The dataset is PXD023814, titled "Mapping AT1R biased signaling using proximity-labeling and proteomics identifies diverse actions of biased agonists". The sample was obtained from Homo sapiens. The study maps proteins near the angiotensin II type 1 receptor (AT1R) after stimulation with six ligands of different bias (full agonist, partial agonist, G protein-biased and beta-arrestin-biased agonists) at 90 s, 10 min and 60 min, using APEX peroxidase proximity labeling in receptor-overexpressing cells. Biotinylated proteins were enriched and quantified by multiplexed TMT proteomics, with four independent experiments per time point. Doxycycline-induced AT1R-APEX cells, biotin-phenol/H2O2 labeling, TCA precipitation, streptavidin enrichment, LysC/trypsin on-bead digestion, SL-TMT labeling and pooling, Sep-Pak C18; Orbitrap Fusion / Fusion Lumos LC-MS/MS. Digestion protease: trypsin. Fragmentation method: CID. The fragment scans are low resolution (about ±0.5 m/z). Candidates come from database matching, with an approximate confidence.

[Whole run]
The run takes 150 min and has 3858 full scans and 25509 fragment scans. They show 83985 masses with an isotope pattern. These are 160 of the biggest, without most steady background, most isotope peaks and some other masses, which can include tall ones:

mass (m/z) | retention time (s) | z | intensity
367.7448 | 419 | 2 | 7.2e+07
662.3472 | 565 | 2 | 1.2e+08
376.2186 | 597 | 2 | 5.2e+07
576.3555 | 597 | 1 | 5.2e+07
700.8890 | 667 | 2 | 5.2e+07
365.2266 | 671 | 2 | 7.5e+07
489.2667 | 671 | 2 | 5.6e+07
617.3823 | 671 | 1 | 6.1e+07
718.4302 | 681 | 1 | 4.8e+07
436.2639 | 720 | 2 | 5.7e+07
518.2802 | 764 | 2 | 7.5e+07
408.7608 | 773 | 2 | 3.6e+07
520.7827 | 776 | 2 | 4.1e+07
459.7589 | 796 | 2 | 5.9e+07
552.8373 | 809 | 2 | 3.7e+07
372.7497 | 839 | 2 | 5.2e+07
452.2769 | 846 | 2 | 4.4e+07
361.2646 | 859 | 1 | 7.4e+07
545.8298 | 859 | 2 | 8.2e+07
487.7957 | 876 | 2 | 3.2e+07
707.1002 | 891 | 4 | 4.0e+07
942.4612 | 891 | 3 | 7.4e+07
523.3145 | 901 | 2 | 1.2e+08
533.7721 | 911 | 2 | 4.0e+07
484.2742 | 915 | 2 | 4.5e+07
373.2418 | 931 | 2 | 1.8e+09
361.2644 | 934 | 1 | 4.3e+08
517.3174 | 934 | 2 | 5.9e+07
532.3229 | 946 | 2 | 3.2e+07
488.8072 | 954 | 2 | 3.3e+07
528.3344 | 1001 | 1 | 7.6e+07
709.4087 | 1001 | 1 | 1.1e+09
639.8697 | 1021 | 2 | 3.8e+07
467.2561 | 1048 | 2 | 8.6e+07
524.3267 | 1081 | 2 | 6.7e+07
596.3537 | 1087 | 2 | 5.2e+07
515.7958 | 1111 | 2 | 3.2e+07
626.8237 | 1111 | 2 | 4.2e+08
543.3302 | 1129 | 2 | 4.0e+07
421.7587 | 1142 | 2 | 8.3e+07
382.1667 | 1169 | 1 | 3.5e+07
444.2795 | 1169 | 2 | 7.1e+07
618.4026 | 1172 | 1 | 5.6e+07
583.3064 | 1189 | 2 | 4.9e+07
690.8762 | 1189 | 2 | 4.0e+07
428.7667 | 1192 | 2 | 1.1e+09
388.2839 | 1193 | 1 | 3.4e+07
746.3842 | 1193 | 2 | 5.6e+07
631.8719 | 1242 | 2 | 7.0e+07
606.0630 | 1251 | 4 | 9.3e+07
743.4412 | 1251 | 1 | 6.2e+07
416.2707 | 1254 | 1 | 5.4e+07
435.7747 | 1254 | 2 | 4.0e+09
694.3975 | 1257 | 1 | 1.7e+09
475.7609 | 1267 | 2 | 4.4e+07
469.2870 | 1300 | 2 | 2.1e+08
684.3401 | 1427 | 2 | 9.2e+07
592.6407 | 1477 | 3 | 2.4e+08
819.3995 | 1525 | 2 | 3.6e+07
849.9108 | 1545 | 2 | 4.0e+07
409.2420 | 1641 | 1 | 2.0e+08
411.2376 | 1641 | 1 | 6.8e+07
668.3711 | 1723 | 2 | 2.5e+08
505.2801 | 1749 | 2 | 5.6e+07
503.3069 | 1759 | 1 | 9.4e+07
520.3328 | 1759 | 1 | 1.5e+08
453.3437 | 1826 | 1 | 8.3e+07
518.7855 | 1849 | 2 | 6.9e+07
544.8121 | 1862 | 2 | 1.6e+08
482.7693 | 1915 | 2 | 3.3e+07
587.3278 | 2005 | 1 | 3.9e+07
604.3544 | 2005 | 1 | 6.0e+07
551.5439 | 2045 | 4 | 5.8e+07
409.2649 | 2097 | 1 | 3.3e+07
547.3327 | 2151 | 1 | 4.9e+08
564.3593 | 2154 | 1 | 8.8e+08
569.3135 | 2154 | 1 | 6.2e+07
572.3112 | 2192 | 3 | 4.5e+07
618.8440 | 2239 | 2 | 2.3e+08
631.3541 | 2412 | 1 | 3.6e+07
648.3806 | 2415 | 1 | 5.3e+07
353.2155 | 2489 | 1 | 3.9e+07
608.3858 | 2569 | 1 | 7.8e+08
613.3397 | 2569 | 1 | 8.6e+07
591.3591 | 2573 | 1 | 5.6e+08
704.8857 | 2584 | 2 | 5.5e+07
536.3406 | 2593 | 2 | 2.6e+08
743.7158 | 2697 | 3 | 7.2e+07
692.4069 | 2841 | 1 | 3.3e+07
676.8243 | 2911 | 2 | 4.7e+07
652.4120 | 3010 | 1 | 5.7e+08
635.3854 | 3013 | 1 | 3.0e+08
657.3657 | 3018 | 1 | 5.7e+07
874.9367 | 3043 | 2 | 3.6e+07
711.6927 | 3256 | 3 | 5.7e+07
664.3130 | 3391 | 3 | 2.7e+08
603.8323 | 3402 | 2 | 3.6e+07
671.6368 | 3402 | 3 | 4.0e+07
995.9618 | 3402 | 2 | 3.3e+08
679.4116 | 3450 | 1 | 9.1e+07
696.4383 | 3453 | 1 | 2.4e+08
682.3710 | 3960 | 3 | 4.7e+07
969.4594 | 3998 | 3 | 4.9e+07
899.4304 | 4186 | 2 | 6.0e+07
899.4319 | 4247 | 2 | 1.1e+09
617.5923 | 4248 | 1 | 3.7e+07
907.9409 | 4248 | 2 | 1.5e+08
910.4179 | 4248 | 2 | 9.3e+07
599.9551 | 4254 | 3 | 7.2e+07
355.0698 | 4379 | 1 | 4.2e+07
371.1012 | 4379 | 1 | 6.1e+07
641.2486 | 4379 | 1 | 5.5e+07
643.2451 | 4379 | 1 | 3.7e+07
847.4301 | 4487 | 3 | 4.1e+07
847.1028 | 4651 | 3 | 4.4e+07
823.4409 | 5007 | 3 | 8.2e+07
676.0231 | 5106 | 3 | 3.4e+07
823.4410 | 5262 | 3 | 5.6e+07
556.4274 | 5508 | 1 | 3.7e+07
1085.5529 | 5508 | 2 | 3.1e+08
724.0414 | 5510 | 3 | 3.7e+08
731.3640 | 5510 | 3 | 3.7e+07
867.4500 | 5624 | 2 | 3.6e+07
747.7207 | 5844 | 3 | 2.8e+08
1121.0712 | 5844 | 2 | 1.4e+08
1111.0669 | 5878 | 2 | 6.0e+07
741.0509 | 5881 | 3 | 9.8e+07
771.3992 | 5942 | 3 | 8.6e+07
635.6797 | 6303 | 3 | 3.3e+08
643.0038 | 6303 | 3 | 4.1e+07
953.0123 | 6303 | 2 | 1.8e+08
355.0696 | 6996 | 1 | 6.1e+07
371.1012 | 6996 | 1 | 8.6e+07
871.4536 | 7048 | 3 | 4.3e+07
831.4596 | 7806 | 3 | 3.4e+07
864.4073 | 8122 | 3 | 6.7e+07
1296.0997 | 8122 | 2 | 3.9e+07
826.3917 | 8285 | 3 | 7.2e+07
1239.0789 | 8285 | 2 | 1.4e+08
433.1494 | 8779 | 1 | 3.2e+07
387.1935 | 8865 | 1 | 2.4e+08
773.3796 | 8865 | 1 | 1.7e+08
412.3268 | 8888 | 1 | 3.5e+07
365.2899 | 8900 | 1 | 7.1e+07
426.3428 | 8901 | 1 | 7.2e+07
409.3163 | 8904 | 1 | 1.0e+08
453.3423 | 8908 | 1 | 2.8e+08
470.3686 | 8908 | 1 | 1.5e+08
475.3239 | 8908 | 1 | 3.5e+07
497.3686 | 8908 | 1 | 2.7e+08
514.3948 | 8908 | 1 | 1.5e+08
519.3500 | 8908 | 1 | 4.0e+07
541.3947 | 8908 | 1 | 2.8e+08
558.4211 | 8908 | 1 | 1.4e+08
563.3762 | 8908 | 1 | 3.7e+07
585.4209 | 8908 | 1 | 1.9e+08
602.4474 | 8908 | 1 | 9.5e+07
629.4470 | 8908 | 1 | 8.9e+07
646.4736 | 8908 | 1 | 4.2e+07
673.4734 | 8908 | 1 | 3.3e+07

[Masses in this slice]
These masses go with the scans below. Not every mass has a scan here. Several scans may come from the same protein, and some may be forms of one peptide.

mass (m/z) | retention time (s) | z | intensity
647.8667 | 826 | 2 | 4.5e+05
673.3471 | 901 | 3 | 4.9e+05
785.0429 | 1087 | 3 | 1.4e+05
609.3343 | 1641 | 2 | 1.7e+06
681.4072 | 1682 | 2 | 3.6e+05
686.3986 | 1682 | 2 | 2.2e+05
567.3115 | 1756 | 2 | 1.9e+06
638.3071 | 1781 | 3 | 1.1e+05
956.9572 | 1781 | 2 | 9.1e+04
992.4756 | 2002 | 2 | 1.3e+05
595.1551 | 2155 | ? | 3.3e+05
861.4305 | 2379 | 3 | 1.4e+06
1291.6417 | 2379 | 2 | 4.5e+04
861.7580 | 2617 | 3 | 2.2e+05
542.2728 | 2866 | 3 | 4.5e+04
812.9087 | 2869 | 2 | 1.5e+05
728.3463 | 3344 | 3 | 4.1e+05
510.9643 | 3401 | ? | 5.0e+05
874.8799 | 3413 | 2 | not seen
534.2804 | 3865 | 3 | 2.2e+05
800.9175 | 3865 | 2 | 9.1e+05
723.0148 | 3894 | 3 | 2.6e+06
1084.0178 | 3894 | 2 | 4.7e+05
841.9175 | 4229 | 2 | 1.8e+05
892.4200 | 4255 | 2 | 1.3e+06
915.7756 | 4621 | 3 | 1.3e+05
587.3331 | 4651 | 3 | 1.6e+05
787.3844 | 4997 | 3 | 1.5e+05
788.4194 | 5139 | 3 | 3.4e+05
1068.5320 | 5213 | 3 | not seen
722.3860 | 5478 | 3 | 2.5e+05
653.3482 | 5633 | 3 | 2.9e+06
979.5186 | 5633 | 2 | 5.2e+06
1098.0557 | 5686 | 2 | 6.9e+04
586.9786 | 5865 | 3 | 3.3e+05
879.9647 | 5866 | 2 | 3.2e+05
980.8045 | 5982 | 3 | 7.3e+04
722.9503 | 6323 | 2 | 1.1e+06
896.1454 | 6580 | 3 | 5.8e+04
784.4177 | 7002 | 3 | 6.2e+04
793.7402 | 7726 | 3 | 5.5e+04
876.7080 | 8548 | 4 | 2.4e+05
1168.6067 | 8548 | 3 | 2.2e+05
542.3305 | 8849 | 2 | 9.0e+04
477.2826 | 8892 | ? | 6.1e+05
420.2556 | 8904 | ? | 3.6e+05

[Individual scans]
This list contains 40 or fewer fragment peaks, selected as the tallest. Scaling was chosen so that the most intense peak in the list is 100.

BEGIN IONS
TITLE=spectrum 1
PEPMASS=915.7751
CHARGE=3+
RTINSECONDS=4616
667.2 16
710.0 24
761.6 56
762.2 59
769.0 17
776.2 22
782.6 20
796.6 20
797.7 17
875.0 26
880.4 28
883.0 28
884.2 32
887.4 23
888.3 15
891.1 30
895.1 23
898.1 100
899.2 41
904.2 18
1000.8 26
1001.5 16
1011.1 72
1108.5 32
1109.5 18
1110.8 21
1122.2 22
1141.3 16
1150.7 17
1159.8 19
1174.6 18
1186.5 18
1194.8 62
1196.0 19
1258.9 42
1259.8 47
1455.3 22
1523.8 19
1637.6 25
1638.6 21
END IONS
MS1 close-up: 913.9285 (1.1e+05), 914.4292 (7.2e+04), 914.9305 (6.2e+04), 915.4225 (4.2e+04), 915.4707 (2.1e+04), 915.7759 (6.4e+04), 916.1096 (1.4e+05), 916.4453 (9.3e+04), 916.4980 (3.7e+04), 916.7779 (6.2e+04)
Matches:
  [TMT6plex]-TPSTM[Oxidation]ENDSSNLDPSQAPSLAQPL (confidence 60%)
Annotated peaks:
  796.6 y8
  1108.5 y11
  762.2 b12^2
  1637.6 b13
  1011.1 b17^2
  1159.8 b20^2
  1194.8 b21^2
  1258.9 b22^2
  1150.7 b20-H2O^2 or y22-H2O^2
  1109.5 y11 isotope
  1638.6 b13 isotope

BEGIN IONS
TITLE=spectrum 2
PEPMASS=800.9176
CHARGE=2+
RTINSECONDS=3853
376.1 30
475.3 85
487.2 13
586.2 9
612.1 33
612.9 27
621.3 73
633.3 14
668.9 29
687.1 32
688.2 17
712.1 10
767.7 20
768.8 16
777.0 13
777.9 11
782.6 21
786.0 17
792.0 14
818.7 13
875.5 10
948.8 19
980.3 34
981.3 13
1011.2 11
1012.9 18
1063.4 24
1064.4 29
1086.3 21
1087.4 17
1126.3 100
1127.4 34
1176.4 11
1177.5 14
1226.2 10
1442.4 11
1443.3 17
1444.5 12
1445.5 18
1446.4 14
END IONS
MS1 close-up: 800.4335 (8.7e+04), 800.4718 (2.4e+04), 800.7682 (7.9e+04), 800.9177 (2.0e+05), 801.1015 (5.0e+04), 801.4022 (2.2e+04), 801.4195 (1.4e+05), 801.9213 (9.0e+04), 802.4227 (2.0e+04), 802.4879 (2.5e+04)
Matches:
  [TMT6plex]-FEDENFDVK[TMT6plex] (confidence 98%)
Annotated peaks:
  376.1 y1
  475.3 y2
  980.3 y6
  621.3 b3
  1011.2 b6
  1126.3 b7
  792.0 p-H2O^2
  981.3 y6 isotope
  1127.4 b7 isotope

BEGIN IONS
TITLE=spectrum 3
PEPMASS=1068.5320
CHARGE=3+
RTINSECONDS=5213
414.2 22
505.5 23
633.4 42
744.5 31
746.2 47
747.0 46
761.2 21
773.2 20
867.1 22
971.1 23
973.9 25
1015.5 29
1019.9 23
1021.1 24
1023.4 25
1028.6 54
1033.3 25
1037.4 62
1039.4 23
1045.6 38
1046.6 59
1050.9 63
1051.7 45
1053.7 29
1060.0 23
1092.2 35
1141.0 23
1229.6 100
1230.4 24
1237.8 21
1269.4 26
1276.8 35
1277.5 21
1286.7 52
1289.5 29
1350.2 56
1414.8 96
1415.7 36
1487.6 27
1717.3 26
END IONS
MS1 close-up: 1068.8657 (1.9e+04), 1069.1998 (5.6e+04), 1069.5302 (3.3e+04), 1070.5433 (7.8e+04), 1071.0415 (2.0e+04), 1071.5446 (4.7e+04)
Matches:
  [TMT6plex]-ALNSNAASNATNETYYEADDIIQEK[TMT6plex] (confidence 90%)
Annotated peaks:
  633.4 y3
  746.2 y4
  1289.5 y9
  1237.8 y20^2
  414.2 b2
  1487.6 b13
  744.5 b13^2
  1229.6 b21^2
  1350.2 b23^2
  1414.8 b24^2
  1276.8 b22-H2O^2

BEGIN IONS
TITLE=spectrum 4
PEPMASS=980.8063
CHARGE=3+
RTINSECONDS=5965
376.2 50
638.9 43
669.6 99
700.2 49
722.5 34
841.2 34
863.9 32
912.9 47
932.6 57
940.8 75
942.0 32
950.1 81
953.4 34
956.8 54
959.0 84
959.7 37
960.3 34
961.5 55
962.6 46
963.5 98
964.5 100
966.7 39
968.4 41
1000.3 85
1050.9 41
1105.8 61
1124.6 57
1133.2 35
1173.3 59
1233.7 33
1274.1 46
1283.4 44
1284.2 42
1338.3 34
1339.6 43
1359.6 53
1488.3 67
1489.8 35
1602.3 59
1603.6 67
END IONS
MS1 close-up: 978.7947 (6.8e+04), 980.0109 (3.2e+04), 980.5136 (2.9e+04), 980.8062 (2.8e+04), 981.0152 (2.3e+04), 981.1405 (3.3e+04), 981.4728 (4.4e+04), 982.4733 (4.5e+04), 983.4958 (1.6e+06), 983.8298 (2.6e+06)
Matches:
  [TMT6plex]-IEDIDNEDWENPQLC[Carbamidomethyl]SDYVK[TMT6plex] (confidence 90%)
Annotated peaks:
  376.2 y1
  1000.3 y6
  1338.3 y9
  700.2 b4
  1173.3 b8
  1359.6 b9
  1602.3 b11
  1050.9 b15^2
  1233.7 b18^2
  1283.4 b19^2
  1274.1 b19-H2O^2

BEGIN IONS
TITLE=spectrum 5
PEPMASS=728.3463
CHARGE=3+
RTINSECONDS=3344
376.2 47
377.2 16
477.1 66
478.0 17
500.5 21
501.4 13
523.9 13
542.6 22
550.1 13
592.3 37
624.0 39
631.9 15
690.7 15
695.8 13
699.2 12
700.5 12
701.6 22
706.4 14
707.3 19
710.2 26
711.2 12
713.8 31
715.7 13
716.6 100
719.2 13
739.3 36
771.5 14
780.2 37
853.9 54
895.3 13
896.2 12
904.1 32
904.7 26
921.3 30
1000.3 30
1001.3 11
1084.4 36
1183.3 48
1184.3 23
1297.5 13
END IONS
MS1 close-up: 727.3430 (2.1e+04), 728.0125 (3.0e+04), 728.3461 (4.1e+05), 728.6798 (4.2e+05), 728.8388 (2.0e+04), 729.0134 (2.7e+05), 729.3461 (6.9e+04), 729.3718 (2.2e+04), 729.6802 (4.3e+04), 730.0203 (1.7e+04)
Matches:
  [TMT6plex]-EADSSSDYVNM[Oxidation]DFTK[TMT6plex] (confidence 99%)
Annotated peaks:
  376.2 y1
  477.1 y2
  624.0 y3
  739.3 y4
  1000.3 y6
  500.5 y6^2
  550.1 y7^2
  631.9 y8^2
  719.2 b5
  921.3 b7
  1084.4 b8
  542.6 b8^2
  1183.3 b9
  592.3 b9^2
  1297.5 b10
  780.2 b12^2
  853.9 b13^2
  904.1 b14^2
  713.8 b11-H2O^2
  895.3 b14-H2O^2
  377.2 y1 isotope
  478.0 y2 isotope
  1001.3 y6 isotope
  1184.3 b9 isotope

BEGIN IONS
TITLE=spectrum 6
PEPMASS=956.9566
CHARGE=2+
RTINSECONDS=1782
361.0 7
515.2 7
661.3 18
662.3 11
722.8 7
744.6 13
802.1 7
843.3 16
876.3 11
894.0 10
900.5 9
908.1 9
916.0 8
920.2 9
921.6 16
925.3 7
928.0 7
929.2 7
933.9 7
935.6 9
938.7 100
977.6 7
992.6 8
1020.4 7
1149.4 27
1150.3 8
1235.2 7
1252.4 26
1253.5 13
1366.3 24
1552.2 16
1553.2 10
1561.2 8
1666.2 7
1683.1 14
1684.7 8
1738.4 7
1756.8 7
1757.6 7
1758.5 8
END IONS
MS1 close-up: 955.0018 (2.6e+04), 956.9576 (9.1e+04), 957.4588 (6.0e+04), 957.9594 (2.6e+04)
Matches:
  [TMT6plex]-PGYNPYVEC[Carbamidomethyl]QDSVR (confidence 99%)
Annotated peaks:
  361.0 y3
  1252.4 y10
  1366.3 y11
  661.3 b4
  921.6 b6
  1020.4 b7
  1149.4 b8
  876.3 y7-NH3
  1150.3 b8 isotope
  1253.5 y10 isotope

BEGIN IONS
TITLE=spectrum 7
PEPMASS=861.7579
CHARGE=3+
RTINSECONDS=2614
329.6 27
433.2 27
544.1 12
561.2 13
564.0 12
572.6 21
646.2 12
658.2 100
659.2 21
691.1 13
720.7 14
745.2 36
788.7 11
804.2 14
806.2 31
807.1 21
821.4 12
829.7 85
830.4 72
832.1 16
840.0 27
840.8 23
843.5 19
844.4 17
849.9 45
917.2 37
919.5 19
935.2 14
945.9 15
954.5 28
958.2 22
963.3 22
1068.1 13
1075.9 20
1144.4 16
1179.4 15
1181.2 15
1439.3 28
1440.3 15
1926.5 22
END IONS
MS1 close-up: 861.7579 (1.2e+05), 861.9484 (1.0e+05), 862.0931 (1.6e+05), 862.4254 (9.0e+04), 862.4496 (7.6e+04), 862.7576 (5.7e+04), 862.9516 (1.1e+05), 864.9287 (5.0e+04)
Matches:
  [TMT6plex]-LSSEVSGSGSGN[Deamidated]FGEEGNPQGK[TMT6plex] (confidence 80%)
Annotated peaks:
  433.2 y2
  561.2 y3
  658.2 y4
  329.6 y4^2
  829.7 y6
  958.2 y7
  1144.4 y9
  572.6 y9^2
  919.5 y17^2
  646.2 b4
  745.2 b5
  832.1 b6
  1439.3 b13
  720.7 b13^2
  963.3 b18^2
  1075.9 b20^2
  954.5 b18-H2O^2
  544.1 y8^2 or y3-NH3
  659.2 y4 isotope
  1440.3 b13 isotope

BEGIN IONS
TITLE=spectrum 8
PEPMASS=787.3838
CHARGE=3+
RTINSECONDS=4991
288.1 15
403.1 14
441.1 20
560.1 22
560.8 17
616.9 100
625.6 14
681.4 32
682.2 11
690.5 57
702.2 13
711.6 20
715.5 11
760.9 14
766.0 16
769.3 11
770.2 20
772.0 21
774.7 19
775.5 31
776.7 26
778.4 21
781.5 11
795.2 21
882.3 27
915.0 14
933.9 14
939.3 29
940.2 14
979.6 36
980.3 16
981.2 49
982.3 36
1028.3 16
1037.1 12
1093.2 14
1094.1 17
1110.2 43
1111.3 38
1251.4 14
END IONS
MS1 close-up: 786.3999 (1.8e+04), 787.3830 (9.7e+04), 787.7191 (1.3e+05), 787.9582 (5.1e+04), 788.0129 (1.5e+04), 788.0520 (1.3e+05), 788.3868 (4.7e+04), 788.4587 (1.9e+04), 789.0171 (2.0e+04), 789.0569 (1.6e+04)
Matches:
  [TMT6plex]-PNPENTGPTLEWDNYDLR (confidence 99%)
Annotated peaks:
  288.1 y2
  403.1 y3
  795.2 y6
  981.2 y7
  1110.2 y8
  711.6 y11^2
  441.1 b2
  882.3 b6
  939.3 b7
  625.6 b10^2
  690.5 b11^2
  979.6 b15^2
  1037.1 b16^2
  702.2 y11-H2O^2
  560.1 b9-H2O^2
  616.9 b10-H2O^2
  681.4 b11-H2O^2
  1093.2 b17^2 or y8-NH3
  940.2 b7 isotope
  982.3 y7 isotope
  1111.3 y8 isotope

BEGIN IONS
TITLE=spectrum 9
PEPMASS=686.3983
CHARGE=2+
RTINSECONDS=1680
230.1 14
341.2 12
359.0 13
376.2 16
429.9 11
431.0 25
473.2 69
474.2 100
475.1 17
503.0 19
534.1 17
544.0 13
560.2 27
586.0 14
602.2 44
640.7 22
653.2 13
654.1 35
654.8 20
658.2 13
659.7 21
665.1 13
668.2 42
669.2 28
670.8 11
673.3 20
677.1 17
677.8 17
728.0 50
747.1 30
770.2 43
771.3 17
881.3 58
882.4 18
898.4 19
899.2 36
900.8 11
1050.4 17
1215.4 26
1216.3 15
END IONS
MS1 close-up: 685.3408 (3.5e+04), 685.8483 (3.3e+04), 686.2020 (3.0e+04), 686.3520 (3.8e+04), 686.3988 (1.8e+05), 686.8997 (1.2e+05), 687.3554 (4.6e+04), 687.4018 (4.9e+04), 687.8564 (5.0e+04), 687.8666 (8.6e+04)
Matches:
  [TMT6plex]-EDQPSLPK[TMT6plex] (confidence 99%)
Annotated peaks:
  376.2 y1
  473.2 y2
  586.0 y3
  673.3 y4
  770.2 y5
  898.4 y6
  359.0 b1
  474.2 b2
  602.2 b3
  899.2 b6
  881.3 b6-H2O or y6-NH3
  677.1 p-H2O^2
  475.1 b2 isotope
  771.3 y5 isotope

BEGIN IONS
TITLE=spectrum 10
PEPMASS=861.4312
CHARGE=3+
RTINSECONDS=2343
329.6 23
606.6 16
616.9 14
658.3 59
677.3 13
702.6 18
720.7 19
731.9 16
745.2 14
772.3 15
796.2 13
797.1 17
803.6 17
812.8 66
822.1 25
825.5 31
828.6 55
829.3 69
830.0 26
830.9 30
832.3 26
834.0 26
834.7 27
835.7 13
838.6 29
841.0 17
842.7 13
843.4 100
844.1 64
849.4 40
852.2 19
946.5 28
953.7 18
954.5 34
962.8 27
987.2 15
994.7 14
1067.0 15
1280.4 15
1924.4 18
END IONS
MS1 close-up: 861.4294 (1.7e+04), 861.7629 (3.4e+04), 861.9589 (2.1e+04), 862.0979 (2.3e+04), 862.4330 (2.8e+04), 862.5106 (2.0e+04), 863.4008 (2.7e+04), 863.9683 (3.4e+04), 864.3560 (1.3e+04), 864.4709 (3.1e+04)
Matches:
  [TMT6plex]-LSSEVSGSGSGNFGEEGNPQGK[TMT6plex] (confidence 90%)
Annotated peaks:
  658.3 y4
  329.6 y4^2
  772.3 y5
  829.3 y6
  731.9 y12^2
  745.2 b5
  832.3 b6
  812.8 b15^2
  962.8 b18^2
  803.6 y14^2 or b15-H2O^2
  838.6 y15-H2O^2 or y15-NH3^2
  1067.0 b20-H2O^2 or b20-NH3^2

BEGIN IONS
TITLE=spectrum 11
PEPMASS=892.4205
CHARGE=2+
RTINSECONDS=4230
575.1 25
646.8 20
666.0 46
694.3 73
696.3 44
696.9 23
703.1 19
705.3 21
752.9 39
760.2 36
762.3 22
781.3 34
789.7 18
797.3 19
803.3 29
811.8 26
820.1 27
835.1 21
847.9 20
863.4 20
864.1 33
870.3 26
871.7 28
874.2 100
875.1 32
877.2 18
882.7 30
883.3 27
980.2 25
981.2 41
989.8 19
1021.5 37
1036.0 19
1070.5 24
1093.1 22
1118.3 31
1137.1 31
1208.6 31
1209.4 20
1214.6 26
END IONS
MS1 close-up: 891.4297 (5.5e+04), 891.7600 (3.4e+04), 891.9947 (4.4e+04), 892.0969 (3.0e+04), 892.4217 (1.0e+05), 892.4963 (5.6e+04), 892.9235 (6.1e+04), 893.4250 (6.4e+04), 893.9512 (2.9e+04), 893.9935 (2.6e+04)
Matches: not identified

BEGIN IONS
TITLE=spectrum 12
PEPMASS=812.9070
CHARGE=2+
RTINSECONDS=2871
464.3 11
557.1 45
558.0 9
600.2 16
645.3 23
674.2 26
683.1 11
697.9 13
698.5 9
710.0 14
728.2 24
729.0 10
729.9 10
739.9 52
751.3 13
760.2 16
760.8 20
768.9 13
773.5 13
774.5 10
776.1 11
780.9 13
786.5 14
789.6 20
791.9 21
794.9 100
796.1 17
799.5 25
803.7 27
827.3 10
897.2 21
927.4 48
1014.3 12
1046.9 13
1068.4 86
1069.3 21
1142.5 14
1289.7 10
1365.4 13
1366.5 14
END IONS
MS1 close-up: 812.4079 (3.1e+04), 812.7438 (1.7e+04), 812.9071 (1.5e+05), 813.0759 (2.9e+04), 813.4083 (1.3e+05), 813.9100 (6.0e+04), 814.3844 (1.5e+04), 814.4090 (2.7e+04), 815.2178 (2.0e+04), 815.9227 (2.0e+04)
Matches:
  [TMT6plex]-ADALQAGASQFETS (confidence 99%)
Annotated peaks:
  897.2 y9
  600.2 b4
  728.2 b5
  799.5 b6
  927.4 b8
  1014.3 b9
  1142.5 b10
  803.7 p-H2O^2

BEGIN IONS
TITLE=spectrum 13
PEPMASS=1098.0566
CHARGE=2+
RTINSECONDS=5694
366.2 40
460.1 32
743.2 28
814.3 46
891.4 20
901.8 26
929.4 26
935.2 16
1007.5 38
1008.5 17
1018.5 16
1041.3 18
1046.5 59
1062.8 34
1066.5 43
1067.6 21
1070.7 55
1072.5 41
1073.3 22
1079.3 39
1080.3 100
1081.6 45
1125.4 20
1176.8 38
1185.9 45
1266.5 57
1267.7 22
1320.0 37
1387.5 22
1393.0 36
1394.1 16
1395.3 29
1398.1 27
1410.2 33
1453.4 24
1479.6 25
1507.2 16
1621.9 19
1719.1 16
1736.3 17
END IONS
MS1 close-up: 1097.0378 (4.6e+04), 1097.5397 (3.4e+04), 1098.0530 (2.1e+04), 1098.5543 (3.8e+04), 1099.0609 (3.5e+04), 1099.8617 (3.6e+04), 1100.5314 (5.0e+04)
Matches:
  [TMT6plex]-IDTIAADESFTQVDIGDR (confidence 90%)
Annotated peaks:
  460.1 y4
  1266.5 y11
  743.2 b5
  814.3 b6
  929.4 b7
  1267.7 y11 isotope

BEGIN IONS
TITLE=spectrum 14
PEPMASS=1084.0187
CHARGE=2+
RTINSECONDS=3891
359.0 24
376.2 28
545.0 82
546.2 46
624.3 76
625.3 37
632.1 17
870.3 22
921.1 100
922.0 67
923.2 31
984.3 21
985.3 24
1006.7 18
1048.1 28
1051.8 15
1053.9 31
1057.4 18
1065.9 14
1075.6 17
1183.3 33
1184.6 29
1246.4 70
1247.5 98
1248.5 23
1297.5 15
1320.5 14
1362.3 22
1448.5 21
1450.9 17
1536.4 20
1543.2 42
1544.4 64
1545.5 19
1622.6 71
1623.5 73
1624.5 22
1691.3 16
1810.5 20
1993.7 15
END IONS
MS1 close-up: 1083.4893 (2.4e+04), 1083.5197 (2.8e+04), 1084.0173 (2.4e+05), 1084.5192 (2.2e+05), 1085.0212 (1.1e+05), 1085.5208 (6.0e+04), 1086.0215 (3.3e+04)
Relative to scan 5, this peptide measures about 15.99 Da lighter. The peaks in common include that scan's b7, b9, b10, y1 and y3. Shifted by that mass: that scan's y6 to 984.3.
Matches:
  [TMT6plex]-EADSSSDYVNMDFTK[TMT6plex] (confidence 99%)
Annotated peaks:
  376.2 y1
  624.3 y3
  870.3 y5
  984.3 y6
  1246.4 y8
  1448.5 y10
  1622.6 y12
  359.0 b1
  545.0 b3
  632.1 b4
  921.1 b7
  1183.3 b9
  1297.5 b10
  1075.6 p-NH3^2
  625.3 y3 isotope
  922.0 b7 isotope
  1623.5 y12 isotope

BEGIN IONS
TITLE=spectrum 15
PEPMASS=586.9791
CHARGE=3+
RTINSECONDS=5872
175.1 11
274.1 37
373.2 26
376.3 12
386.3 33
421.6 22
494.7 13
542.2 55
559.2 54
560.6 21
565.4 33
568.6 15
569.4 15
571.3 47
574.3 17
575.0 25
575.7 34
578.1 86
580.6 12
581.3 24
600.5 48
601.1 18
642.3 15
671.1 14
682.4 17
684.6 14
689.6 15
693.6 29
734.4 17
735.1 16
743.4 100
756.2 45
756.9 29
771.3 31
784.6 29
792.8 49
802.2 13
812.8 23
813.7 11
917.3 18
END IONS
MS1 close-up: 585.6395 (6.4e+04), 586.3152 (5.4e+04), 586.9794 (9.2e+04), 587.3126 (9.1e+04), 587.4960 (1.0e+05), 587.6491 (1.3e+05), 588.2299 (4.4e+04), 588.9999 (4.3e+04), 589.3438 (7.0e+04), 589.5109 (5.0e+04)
Matches:
  [TMT6plex]-DILAEADNEWVVR (confidence 99%)
Annotated peaks:
  175.1 y1
  274.1 y2
  373.2 y3
  559.2 y4
  802.2 y6
  917.3 y7
  494.7 y8^2
  571.3 b3
  642.3 b4
  771.3 b5
  386.3 b5^2
  421.6 b6^2
  600.5 b9^2
  693.6 b10^2
  743.4 b11^2
  792.8 b12^2
  542.2 y4-NH3
  734.4 b11-H2O^2

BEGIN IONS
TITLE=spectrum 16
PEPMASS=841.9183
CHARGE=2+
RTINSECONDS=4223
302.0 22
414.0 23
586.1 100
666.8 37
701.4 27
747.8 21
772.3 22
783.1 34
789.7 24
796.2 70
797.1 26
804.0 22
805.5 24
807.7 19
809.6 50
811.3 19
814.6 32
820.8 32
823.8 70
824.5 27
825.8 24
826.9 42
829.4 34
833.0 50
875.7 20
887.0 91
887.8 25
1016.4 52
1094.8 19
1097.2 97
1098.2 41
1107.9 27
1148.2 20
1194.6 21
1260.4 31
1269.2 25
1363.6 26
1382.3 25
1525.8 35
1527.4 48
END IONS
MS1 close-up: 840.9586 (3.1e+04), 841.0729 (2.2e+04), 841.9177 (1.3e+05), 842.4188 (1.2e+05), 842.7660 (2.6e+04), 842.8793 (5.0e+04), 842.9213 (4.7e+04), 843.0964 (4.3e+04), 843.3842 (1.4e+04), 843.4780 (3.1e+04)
Matches:
  [TMT6plex]-AIGDGEDEMLFTR (confidence 99%)
Annotated peaks:
  796.2 y6
  1097.2 y9
  1269.2 y11
  1382.3 y12
  414.0 b2
  586.1 b4
  772.3 b6
  887.0 b7
  1016.4 b8
  1260.4 b10
  833.0 p-H2O^2
  797.1 y6 isotope
  887.8 b7 isotope
  1098.2 y9 isotope

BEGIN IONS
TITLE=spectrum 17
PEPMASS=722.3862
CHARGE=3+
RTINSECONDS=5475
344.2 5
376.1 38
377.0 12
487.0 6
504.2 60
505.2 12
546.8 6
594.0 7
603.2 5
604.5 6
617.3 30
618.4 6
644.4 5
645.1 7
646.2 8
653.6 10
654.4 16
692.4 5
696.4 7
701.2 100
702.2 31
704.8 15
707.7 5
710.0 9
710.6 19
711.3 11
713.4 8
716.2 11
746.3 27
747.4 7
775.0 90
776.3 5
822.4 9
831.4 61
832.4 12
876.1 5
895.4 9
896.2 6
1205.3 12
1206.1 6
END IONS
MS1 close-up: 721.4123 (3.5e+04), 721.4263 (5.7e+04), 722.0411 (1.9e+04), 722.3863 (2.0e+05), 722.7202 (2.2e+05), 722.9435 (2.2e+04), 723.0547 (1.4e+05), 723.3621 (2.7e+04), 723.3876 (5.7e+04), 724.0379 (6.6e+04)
Matches:
  [TMT6plex]-EEEVC[Carbamidomethyl]DTLTIELQK[TMT6plex] (confidence 99%)
Annotated peaks:
  376.1 y1
  504.2 y2
  617.3 y3
  746.3 y4
  546.8 b7^2
  1205.3 b8
  603.2 b8^2
  653.6 b9^2
  710.6 b10^2
  831.4 b12^2
  701.2 b10-H2O^2
  822.4 b12-H2O^2
  775.0 y11^2 or b11^2
  377.0 y1 isotope
  505.2 y2 isotope
  618.4 y3 isotope
  747.4 y4 isotope
  1206.1 b8 isotope

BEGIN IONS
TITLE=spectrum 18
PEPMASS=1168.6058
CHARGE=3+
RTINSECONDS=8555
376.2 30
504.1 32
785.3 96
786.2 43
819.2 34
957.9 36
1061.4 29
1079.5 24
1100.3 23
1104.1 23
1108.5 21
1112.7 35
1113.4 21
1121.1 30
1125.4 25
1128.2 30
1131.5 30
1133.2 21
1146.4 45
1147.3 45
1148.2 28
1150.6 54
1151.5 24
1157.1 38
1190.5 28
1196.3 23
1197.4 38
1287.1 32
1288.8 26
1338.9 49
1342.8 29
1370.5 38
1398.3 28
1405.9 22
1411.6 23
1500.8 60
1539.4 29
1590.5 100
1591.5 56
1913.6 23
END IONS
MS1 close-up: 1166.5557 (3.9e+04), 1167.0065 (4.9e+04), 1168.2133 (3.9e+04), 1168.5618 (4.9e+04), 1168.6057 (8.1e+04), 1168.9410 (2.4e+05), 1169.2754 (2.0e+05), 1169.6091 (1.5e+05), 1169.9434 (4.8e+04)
Matches:
  [TMT6plex]-NTNILPTEEEGYPLLSAEIEEIEDAQK[TMT6plex] (confidence 90%)
Annotated peaks:
  376.2 y1
  504.1 y2
  819.2 y5
  1061.4 y7
  1190.5 y8
  1196.3 y19^2
  785.3 b5
  1370.5 b10
  1287.1 b21^2
  1342.8 b22^2
  1500.8 b25^2
  957.9 y15^2 or b15^2
  1590.5 y12 or b12
  1913.6 y15 or b15
  786.2 b5 isotope

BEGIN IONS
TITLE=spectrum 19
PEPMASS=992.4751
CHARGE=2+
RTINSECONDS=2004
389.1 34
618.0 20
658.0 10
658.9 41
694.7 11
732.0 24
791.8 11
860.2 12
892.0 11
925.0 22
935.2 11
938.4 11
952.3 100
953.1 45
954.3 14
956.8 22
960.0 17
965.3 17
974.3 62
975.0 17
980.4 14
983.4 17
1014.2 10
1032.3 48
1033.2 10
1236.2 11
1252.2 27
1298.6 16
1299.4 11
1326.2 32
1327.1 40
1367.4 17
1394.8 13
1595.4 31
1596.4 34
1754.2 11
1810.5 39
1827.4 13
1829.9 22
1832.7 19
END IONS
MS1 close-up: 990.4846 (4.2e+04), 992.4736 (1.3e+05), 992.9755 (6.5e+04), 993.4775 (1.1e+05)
Matches:
  [TMT6plex]-GPAYNGYPGGYPGDVDR (confidence 70%)
Annotated peaks:
  389.1 y3
  658.0 y6
  1032.3 y10
  1252.2 y12
  618.0 b4
  732.0 b5
  952.3 b7
  1326.2 b11
  1595.4 b14
  860.2 y8-H2O
  1014.2 y10-H2O
  791.8 y15-H2O^2
  935.2 y9 or b7-NH3
  983.4 p-H2O^2
  953.1 b7 isotope
  1033.2 y10 isotope
  1596.4 b14 isotope

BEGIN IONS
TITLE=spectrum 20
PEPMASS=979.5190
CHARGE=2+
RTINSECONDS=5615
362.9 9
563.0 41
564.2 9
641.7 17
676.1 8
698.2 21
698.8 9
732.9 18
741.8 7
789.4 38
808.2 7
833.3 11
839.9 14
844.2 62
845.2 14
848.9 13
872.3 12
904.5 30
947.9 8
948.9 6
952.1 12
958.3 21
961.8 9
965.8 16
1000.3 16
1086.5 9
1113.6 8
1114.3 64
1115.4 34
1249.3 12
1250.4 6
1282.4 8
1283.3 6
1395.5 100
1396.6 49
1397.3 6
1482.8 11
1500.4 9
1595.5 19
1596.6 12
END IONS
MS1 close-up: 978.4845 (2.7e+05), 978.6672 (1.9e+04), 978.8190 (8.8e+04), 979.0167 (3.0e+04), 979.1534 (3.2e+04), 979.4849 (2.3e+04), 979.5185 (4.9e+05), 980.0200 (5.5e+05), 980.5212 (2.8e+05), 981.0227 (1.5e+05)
Matches:
  [TMT6plex]-VELSDVQNPAISITEN (confidence 99%)
Annotated peaks:
  362.9 y3
  563.0 y5
  676.1 y6
  844.2 y8
  958.3 y9
  1500.4 y14
  872.3 b6
  1000.3 b7
  1114.3 b8
  1395.5 b11
  1595.5 b13
  845.2 y8 isotope
  1115.4 b8 isotope
  1396.6 b11 isotope
  1596.6 b13 isotope

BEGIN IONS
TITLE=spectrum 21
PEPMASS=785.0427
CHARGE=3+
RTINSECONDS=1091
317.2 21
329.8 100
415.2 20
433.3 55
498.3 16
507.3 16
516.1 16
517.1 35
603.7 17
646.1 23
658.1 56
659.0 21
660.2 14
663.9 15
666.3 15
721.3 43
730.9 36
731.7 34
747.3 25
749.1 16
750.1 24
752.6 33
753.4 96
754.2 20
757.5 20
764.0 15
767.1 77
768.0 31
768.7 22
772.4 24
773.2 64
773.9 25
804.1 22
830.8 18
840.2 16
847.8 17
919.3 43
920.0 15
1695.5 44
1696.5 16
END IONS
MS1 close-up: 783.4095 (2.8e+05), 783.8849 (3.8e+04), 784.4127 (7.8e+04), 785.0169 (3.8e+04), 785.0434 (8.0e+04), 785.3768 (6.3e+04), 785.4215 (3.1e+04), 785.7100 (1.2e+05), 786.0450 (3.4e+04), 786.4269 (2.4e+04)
Against scan 10, the neutral mass is about 229.17 Da lighter. The peaks in common include that scan's y4, y4^2 and y5. Moved by the same mass: scan 10's b5 to 516.1.
Matches:
  LSSEVSGSGSGNFGEEGNPQGK[TMT6plex] (confidence 99%)
Annotated peaks:
  433.3 y2
  658.1 y4
  329.8 y4^2
  772.4 y5
  646.1 y10^2
  847.8 y15^2
  919.3 y17^2
  516.1 b5
  747.3 b8
  1695.5 b18
  415.2 y2-H2O or y6^2
  804.1 b9 or y14^2
  659.0 y4 isotope
  1696.5 b18 isotope

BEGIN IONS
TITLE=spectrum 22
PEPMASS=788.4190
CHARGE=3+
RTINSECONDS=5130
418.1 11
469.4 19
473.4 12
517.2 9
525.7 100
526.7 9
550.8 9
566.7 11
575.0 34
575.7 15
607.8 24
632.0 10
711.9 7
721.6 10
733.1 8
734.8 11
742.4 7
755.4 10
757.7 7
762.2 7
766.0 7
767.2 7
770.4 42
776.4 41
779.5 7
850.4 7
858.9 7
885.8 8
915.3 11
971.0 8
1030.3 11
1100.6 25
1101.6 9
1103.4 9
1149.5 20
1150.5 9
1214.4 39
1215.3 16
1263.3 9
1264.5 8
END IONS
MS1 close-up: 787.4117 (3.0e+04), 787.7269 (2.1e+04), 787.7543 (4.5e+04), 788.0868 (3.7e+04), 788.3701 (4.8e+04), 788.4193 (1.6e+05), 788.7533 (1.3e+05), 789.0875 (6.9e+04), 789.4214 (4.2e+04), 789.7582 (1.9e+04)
Matches:
  [TMT6plex]-STPPPNNLVNPVQELETER (confidence 60%)
Annotated peaks:
  776.4 y6
  1100.6 y9
  550.8 y9^2
  1214.4 y10
  607.8 y10^2
  418.1 b2
  525.7 b8^2
  1149.5 b9
  575.0 b9^2
  632.0 b10^2
  858.9 b14^2
  915.3 b15^2
  1030.3 b17^2
  721.6 b12-H2O^2
  971.0 b16-H2O^2
  1101.6 y9 isotope
  1150.5 b9 isotope
  1215.3 y10 isotope

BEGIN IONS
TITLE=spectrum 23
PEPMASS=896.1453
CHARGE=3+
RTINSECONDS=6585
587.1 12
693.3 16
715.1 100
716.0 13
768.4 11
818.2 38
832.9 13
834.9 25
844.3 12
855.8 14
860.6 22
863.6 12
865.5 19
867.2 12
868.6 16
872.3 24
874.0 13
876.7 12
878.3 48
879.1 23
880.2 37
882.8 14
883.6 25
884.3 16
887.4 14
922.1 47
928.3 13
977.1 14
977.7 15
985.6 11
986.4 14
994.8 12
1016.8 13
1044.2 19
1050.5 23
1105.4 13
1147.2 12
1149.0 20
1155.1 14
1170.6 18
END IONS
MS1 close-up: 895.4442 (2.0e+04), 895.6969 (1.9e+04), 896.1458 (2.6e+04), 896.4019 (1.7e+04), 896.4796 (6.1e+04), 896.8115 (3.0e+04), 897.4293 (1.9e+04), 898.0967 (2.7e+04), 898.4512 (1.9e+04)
Matches:
  [TMT6plex]-NLADATIEINTDDNLEPELK[TMT6plex] (confidence 60%)
Annotated peaks:
  715.1 y4
  880.2 y13^2
  1170.6 b9
  865.5 b14^2
  922.1 b15^2
  986.4 b16^2
  716.0 y4 isotope

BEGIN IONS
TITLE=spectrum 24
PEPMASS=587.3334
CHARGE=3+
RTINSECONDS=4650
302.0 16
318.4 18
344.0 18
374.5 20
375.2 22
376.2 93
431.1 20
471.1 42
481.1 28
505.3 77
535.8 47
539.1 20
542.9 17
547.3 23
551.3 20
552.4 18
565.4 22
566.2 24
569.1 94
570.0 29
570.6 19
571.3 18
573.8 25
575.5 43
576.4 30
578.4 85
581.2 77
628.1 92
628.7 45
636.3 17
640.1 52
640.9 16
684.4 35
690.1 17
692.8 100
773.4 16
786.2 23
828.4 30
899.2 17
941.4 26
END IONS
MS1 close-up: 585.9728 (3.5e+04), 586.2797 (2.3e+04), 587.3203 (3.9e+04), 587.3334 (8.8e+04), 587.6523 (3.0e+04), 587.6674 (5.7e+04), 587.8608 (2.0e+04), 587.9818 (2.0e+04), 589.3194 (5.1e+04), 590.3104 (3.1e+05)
Matches:
  [TMT6plex]-LENELLENAEK[TMT6plex] (confidence 95%)
Annotated peaks:
  376.2 y1
  505.3 y2
  828.4 b5
  941.4 b6
  471.1 b6^2
  535.8 b7^2
  628.1 b9^2
  692.8 b10^2
  581.2 p-H2O^3

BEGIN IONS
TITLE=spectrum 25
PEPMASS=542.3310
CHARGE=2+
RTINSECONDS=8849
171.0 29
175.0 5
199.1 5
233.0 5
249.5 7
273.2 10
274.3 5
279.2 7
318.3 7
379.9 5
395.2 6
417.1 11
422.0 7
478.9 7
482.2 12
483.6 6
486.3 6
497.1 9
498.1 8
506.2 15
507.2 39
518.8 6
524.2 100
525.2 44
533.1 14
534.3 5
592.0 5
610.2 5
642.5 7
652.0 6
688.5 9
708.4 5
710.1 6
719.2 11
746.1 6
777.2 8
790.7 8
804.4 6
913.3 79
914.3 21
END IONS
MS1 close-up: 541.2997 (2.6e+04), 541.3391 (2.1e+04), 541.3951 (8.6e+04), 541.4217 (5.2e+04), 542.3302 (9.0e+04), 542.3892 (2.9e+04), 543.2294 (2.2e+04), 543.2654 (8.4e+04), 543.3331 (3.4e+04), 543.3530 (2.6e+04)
Matches: no peptide assigned

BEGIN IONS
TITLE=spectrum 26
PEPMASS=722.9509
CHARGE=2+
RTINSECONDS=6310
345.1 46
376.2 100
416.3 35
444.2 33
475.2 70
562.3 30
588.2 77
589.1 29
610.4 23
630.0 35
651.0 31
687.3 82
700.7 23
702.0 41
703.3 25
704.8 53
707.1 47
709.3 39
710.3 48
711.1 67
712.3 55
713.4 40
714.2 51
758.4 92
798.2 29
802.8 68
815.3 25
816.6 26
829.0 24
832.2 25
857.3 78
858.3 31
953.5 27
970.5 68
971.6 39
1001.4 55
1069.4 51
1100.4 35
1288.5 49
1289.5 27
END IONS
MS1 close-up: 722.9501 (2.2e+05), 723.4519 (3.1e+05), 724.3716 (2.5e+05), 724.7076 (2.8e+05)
Matches:
  [TMT6plex]-DVWQVIVK[TMT6plex] (confidence 99%)
Annotated peaks:
  376.2 y1
  475.2 y2
  588.2 y3
  687.3 y4
  815.3 y5
  1001.4 y6
  1100.4 y7
  345.1 b1
  444.2 b2
  630.0 b3
  758.4 b4
  857.3 b5
  970.5 b6
  1069.4 b7
  953.5 b6-NH3
  416.3 a2
  714.2 p-H2O^2
  589.1 y3 isotope
  858.3 b5 isotope
  971.6 b6 isotope

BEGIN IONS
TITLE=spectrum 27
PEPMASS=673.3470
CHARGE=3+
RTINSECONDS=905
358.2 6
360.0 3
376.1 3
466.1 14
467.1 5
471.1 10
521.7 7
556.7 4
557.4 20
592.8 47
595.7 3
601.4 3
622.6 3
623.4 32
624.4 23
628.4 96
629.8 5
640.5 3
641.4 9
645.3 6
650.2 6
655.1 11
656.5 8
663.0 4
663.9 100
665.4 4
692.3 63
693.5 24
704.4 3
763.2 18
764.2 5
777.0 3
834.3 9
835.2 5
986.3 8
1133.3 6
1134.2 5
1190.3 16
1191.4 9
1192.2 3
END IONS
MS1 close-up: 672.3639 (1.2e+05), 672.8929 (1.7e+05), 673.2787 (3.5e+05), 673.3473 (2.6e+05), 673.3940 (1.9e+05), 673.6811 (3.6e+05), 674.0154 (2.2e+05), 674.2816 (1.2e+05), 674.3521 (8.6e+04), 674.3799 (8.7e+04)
Matches:
  [TMT6plex]-GDNQAGGAAAAAAAPEPPPR (confidence 90%)
Annotated peaks:
  466.1 y4
  692.3 y6
  763.2 y7
  834.3 y8
  623.4 y14^2
  521.7 b10^2
  557.4 b11^2
  592.8 b12^2
  628.4 b13^2
  663.9 b14^2
  777.0 b16^2
  655.1 b14-H2O^2 or b14-NH3^2
  467.1 y4 isotope
  764.2 y7 isotope
  835.2 y8 isotope

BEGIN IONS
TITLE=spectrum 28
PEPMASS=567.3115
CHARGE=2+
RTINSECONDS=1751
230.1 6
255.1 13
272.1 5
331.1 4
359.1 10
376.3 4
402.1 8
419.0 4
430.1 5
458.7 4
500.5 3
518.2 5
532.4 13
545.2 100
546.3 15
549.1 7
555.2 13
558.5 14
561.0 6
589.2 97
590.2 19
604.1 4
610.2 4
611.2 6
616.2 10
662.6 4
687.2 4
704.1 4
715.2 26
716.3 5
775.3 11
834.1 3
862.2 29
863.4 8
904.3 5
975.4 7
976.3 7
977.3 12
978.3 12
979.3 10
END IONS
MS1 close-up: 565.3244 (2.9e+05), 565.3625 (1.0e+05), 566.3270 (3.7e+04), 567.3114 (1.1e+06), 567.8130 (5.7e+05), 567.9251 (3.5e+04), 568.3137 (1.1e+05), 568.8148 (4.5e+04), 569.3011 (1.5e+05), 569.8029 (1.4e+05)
Matches:
  [TMT6plex]-EADAVFPR (confidence 99%)
Annotated peaks:
  272.1 y2
  419.0 y3
  518.2 y4
  589.2 y5
  704.1 y6
  775.3 y7
  359.1 b1
  430.1 b2
  545.2 b3
  616.2 b4
  715.2 b5
  862.2 b6
  255.1 y2-NH3
  331.1 a1
  402.1 a2 or y3-NH3
  558.5 p-H2O^2
  546.3 b3 isotope
  590.2 y5 isotope
  716.3 b5 isotope
  863.4 b6 isotope

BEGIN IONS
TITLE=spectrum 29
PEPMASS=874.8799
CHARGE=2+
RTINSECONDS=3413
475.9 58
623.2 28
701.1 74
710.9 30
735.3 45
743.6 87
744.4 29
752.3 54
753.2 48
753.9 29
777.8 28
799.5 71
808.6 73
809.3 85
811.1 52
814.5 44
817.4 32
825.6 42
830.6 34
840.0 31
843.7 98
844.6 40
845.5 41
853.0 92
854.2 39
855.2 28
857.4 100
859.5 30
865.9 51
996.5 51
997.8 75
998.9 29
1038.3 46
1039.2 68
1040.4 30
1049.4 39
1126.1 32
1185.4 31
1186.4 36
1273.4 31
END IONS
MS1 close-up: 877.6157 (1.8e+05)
Matches:
  [TMT6plex]-M[Oxidation]VFETGQFDDAED (confidence 99%)
Annotated peaks:
  710.9 y6
  1126.1 y10
  1273.4 y11
  475.9 b2
  623.2 b3
  752.3 b4
  1038.3 b7
  1185.4 b8
  865.9 p-H2O^2

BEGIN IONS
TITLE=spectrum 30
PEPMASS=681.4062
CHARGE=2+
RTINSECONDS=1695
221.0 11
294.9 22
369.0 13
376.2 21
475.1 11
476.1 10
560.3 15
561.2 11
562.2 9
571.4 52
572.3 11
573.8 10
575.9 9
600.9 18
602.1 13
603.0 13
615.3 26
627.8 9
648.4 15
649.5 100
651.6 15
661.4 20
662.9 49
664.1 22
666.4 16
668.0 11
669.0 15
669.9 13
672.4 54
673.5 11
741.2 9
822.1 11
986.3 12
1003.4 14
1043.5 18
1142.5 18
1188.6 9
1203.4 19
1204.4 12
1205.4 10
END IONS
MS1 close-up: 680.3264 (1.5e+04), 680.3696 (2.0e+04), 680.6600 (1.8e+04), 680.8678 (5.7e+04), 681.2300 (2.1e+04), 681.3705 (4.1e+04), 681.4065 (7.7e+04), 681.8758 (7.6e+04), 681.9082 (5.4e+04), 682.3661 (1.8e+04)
Matches:
  [TMT6plex]-ENEVSVVK[TMT6plex] (confidence 75%)
Annotated peaks:
  376.2 y1
  475.1 y2
  661.4 y4
  1003.4 y7
  986.3 b7
  672.4 p-H2O^2

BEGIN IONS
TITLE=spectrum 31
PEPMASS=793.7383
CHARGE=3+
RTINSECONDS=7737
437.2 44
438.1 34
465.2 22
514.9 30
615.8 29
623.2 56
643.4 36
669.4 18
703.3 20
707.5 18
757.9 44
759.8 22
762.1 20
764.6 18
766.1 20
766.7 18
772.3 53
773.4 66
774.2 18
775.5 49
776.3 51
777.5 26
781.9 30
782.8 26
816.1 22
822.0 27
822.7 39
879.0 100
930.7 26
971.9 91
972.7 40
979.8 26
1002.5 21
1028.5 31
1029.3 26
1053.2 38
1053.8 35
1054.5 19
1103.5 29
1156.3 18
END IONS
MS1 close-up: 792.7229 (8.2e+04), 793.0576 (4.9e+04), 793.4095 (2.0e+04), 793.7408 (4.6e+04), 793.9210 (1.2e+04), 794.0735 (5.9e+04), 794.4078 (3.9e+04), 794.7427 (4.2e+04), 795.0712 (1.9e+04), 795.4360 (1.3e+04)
Matches:
  [TMT6plex]-SGDVVELVQEGDEGLWYVR (confidence 85%)
Annotated peaks:
  437.2 y3
  623.2 y4
  1028.5 b8
  514.9 b8^2
  643.4 b10^2
  822.7 b14^2
  879.0 b15^2
  971.9 b16^2
  1053.2 b17^2
  1103.5 b18^2
  775.5 y6-H2O
  669.4 b5-H2O
  1029.3 b8 isotope

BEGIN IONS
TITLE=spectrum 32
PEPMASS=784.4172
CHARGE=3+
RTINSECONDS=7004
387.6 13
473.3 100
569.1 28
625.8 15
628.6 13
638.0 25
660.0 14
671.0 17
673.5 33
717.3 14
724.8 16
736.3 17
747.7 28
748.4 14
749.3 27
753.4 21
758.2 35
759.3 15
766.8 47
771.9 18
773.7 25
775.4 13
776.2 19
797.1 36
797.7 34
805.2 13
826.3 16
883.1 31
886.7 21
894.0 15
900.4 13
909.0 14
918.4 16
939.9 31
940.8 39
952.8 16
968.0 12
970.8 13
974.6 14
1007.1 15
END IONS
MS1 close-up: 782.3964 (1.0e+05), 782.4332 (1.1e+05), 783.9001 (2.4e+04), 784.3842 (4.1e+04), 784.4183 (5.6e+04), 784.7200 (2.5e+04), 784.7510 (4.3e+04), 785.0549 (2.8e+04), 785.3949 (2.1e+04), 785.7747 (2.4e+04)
Matches:
  [TMT6plex]-STLEENAYEDIVGDLPK[TMT6plex] (confidence 90%)
Annotated peaks:
  473.3 y2
  758.2 y5
  970.8 y7
  724.8 y11^2
  968.0 y15^2
  974.6 b7
  747.7 b11^2
  797.7 b12^2
  826.3 b13^2
  939.9 b15^2
  759.3 y5 isotope

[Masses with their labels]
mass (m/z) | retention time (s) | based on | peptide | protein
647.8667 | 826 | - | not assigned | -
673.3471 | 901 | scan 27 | [TMT6plex]-GDNQAGGAAAAAAAPEPPPR | IRS4
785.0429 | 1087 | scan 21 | LSSEVSGSGSGNFGEEGNPQGK[TMT6plex] | IRS4
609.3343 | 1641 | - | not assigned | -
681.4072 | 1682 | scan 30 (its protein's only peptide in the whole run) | [TMT6plex]-ENEVSVVK[TMT6plex] (uncertain) | SLC33A1, if the peptide is right (rests on one peptide)
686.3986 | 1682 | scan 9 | [TMT6plex]-EDQPSLPK[TMT6plex] | LATS1
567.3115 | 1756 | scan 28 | [TMT6plex]-EADAVFPR | MARVELD2
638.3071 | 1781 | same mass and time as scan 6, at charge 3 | [TMT6plex]-PGYNPYVEC[Carbamidomethyl]QDSVR | LSR
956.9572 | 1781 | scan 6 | [TMT6plex]-PGYNPYVEC[Carbamidomethyl]QDSVR | LSR
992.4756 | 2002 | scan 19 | [TMT6plex]-GPAYNGYPGGYPGDVDR (uncertain) | LSR, if the peptide is right
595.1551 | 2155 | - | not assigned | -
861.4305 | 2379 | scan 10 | [TMT6plex]-LSSEVSGSGSGNFGEEGNPQGK[TMT6plex] | IRS4
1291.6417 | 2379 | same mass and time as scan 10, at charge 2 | [TMT6plex]-LSSEVSGSGSGNFGEEGNPQGK[TMT6plex] | IRS4
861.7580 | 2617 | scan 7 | [TMT6plex]-LSSEVSGSGSGN[Deamidated]FGEEGNPQGK[TMT6plex] (uncertain) | IRS4, if the peptide is right
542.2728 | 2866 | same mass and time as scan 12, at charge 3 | [TMT6plex]-ADALQAGASQFETS | VAMP2 (or a close relative)
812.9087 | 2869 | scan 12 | [TMT6plex]-ADALQAGASQFETS | VAMP2 (or a close relative)
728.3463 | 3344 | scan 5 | [TMT6plex]-EADSSSDYVNM[Oxidation]DFTK[TMT6plex] | IRS4
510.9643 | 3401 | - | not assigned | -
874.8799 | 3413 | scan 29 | [TMT6plex]-M[Oxidation]VFETGQFDDAED | COPRS
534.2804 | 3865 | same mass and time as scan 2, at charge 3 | [TMT6plex]-FEDENFDVK[TMT6plex] | RANBP2
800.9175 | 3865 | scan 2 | [TMT6plex]-FEDENFDVK[TMT6plex] | RANBP2
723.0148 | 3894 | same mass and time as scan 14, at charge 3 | [TMT6plex]-EADSSSDYVNMDFTK[TMT6plex] | IRS4
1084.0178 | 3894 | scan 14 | [TMT6plex]-EADSSSDYVNMDFTK[TMT6plex] | IRS4
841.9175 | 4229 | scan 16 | [TMT6plex]-AIGDGEDEMLFTR | IRS4
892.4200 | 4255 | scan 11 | not assigned | -
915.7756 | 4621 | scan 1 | [TMT6plex]-TPSTM[Oxidation]ENDSSNLDPSQAPSLAQPL (uncertain) | UBAP2L, if the peptide is right
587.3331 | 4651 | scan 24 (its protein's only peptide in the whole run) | [TMT6plex]-LENELLENAEK[TMT6plex] | NIN (rests on one peptide)
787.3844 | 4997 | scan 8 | [TMT6plex]-PNPENTGPTLEWDNYDLR | RANBP2 (or a close relative)
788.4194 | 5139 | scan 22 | [TMT6plex]-STPPPNNLVNPVQELETER (uncertain) | EHBP1, if the peptide is right
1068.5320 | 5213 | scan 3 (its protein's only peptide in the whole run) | [TMT6plex]-ALNSNAASNATNETYYEADDIIQEK[TMT6plex] | SHISAL2B (rests on one peptide)
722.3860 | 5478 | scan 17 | [TMT6plex]-EEEVC[Carbamidomethyl]DTLTIELQK[TMT6plex] | MPDZ
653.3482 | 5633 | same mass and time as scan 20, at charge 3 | [TMT6plex]-VELSDVQNPAISITEN | HACD3
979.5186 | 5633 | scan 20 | [TMT6plex]-VELSDVQNPAISITEN | HACD3
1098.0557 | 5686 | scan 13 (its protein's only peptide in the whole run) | [TMT6plex]-IDTIAADESFTQVDIGDR | EPHA4 (rests on one peptide)
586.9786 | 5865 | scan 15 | [TMT6plex]-DILAEADNEWVVR | LATS1
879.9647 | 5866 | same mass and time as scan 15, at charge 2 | [TMT6plex]-DILAEADNEWVVR | LATS1
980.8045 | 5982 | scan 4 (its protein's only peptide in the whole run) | [TMT6plex]-IEDIDNEDWENPQLC[Carbamidomethyl]SDYVK[TMT6plex] | CCNB2 (rests on one peptide)
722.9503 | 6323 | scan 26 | [TMT6plex]-DVWQVIVK[TMT6plex] | IRS4
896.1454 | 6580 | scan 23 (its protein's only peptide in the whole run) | [TMT6plex]-NLADATIEINTDDNLEPELK[TMT6plex] (uncertain) | VWA8, if the peptide is right (rests on one peptide)
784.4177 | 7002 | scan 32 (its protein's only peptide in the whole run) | [TMT6plex]-STLEENAYEDIVGDLPK[TMT6plex] | DENND2B (rests on one peptide)
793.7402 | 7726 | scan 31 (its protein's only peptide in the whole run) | [TMT6plex]-SGDVVELVQEGDEGLWYVR | MCF2L (rests on one peptide)
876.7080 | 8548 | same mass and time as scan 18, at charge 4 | [TMT6plex]-NTNILPTEEEGYPLLSAEIEEIEDAQK[TMT6plex] | MPDZ
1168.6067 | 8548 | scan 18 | [TMT6plex]-NTNILPTEEEGYPLLSAEIEEIEDAQK[TMT6plex] | MPDZ
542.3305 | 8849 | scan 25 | not assigned | -
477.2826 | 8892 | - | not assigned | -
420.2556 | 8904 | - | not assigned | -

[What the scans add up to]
- Scans 2 and 8: 2 peptides of E3 SUMO-protein ligase RanBP2 (RANBP2, P49792). These scans cover residues 2213-2230 and 3143-3151 of its 3224 residues. 1 of the peptides could also come from a close relative.
- Scans 5, 10, 14, 16, 21, 26 and 27: 5 peptides of Insulin receptor substrate 4 (IRS4, O14654). These scans cover residues 233-240, 385-397, 456-477, 914-928 and 1199-1218 of its 1257 residues. Scan 7 may belong here too.
- Scans 9 and 15: 2 peptides of Serine/threonine-protein kinase LATS1 (LATS1, O95835). These scans cover residues 582-589 and 755-767 of its 1130 residues.
- Scans 17 and 18: 2 peptides of Multiple PDZ domain protein (MPDZ, O75970). These scans cover residues 506-532 and 1717-1730 of its 2070 residues.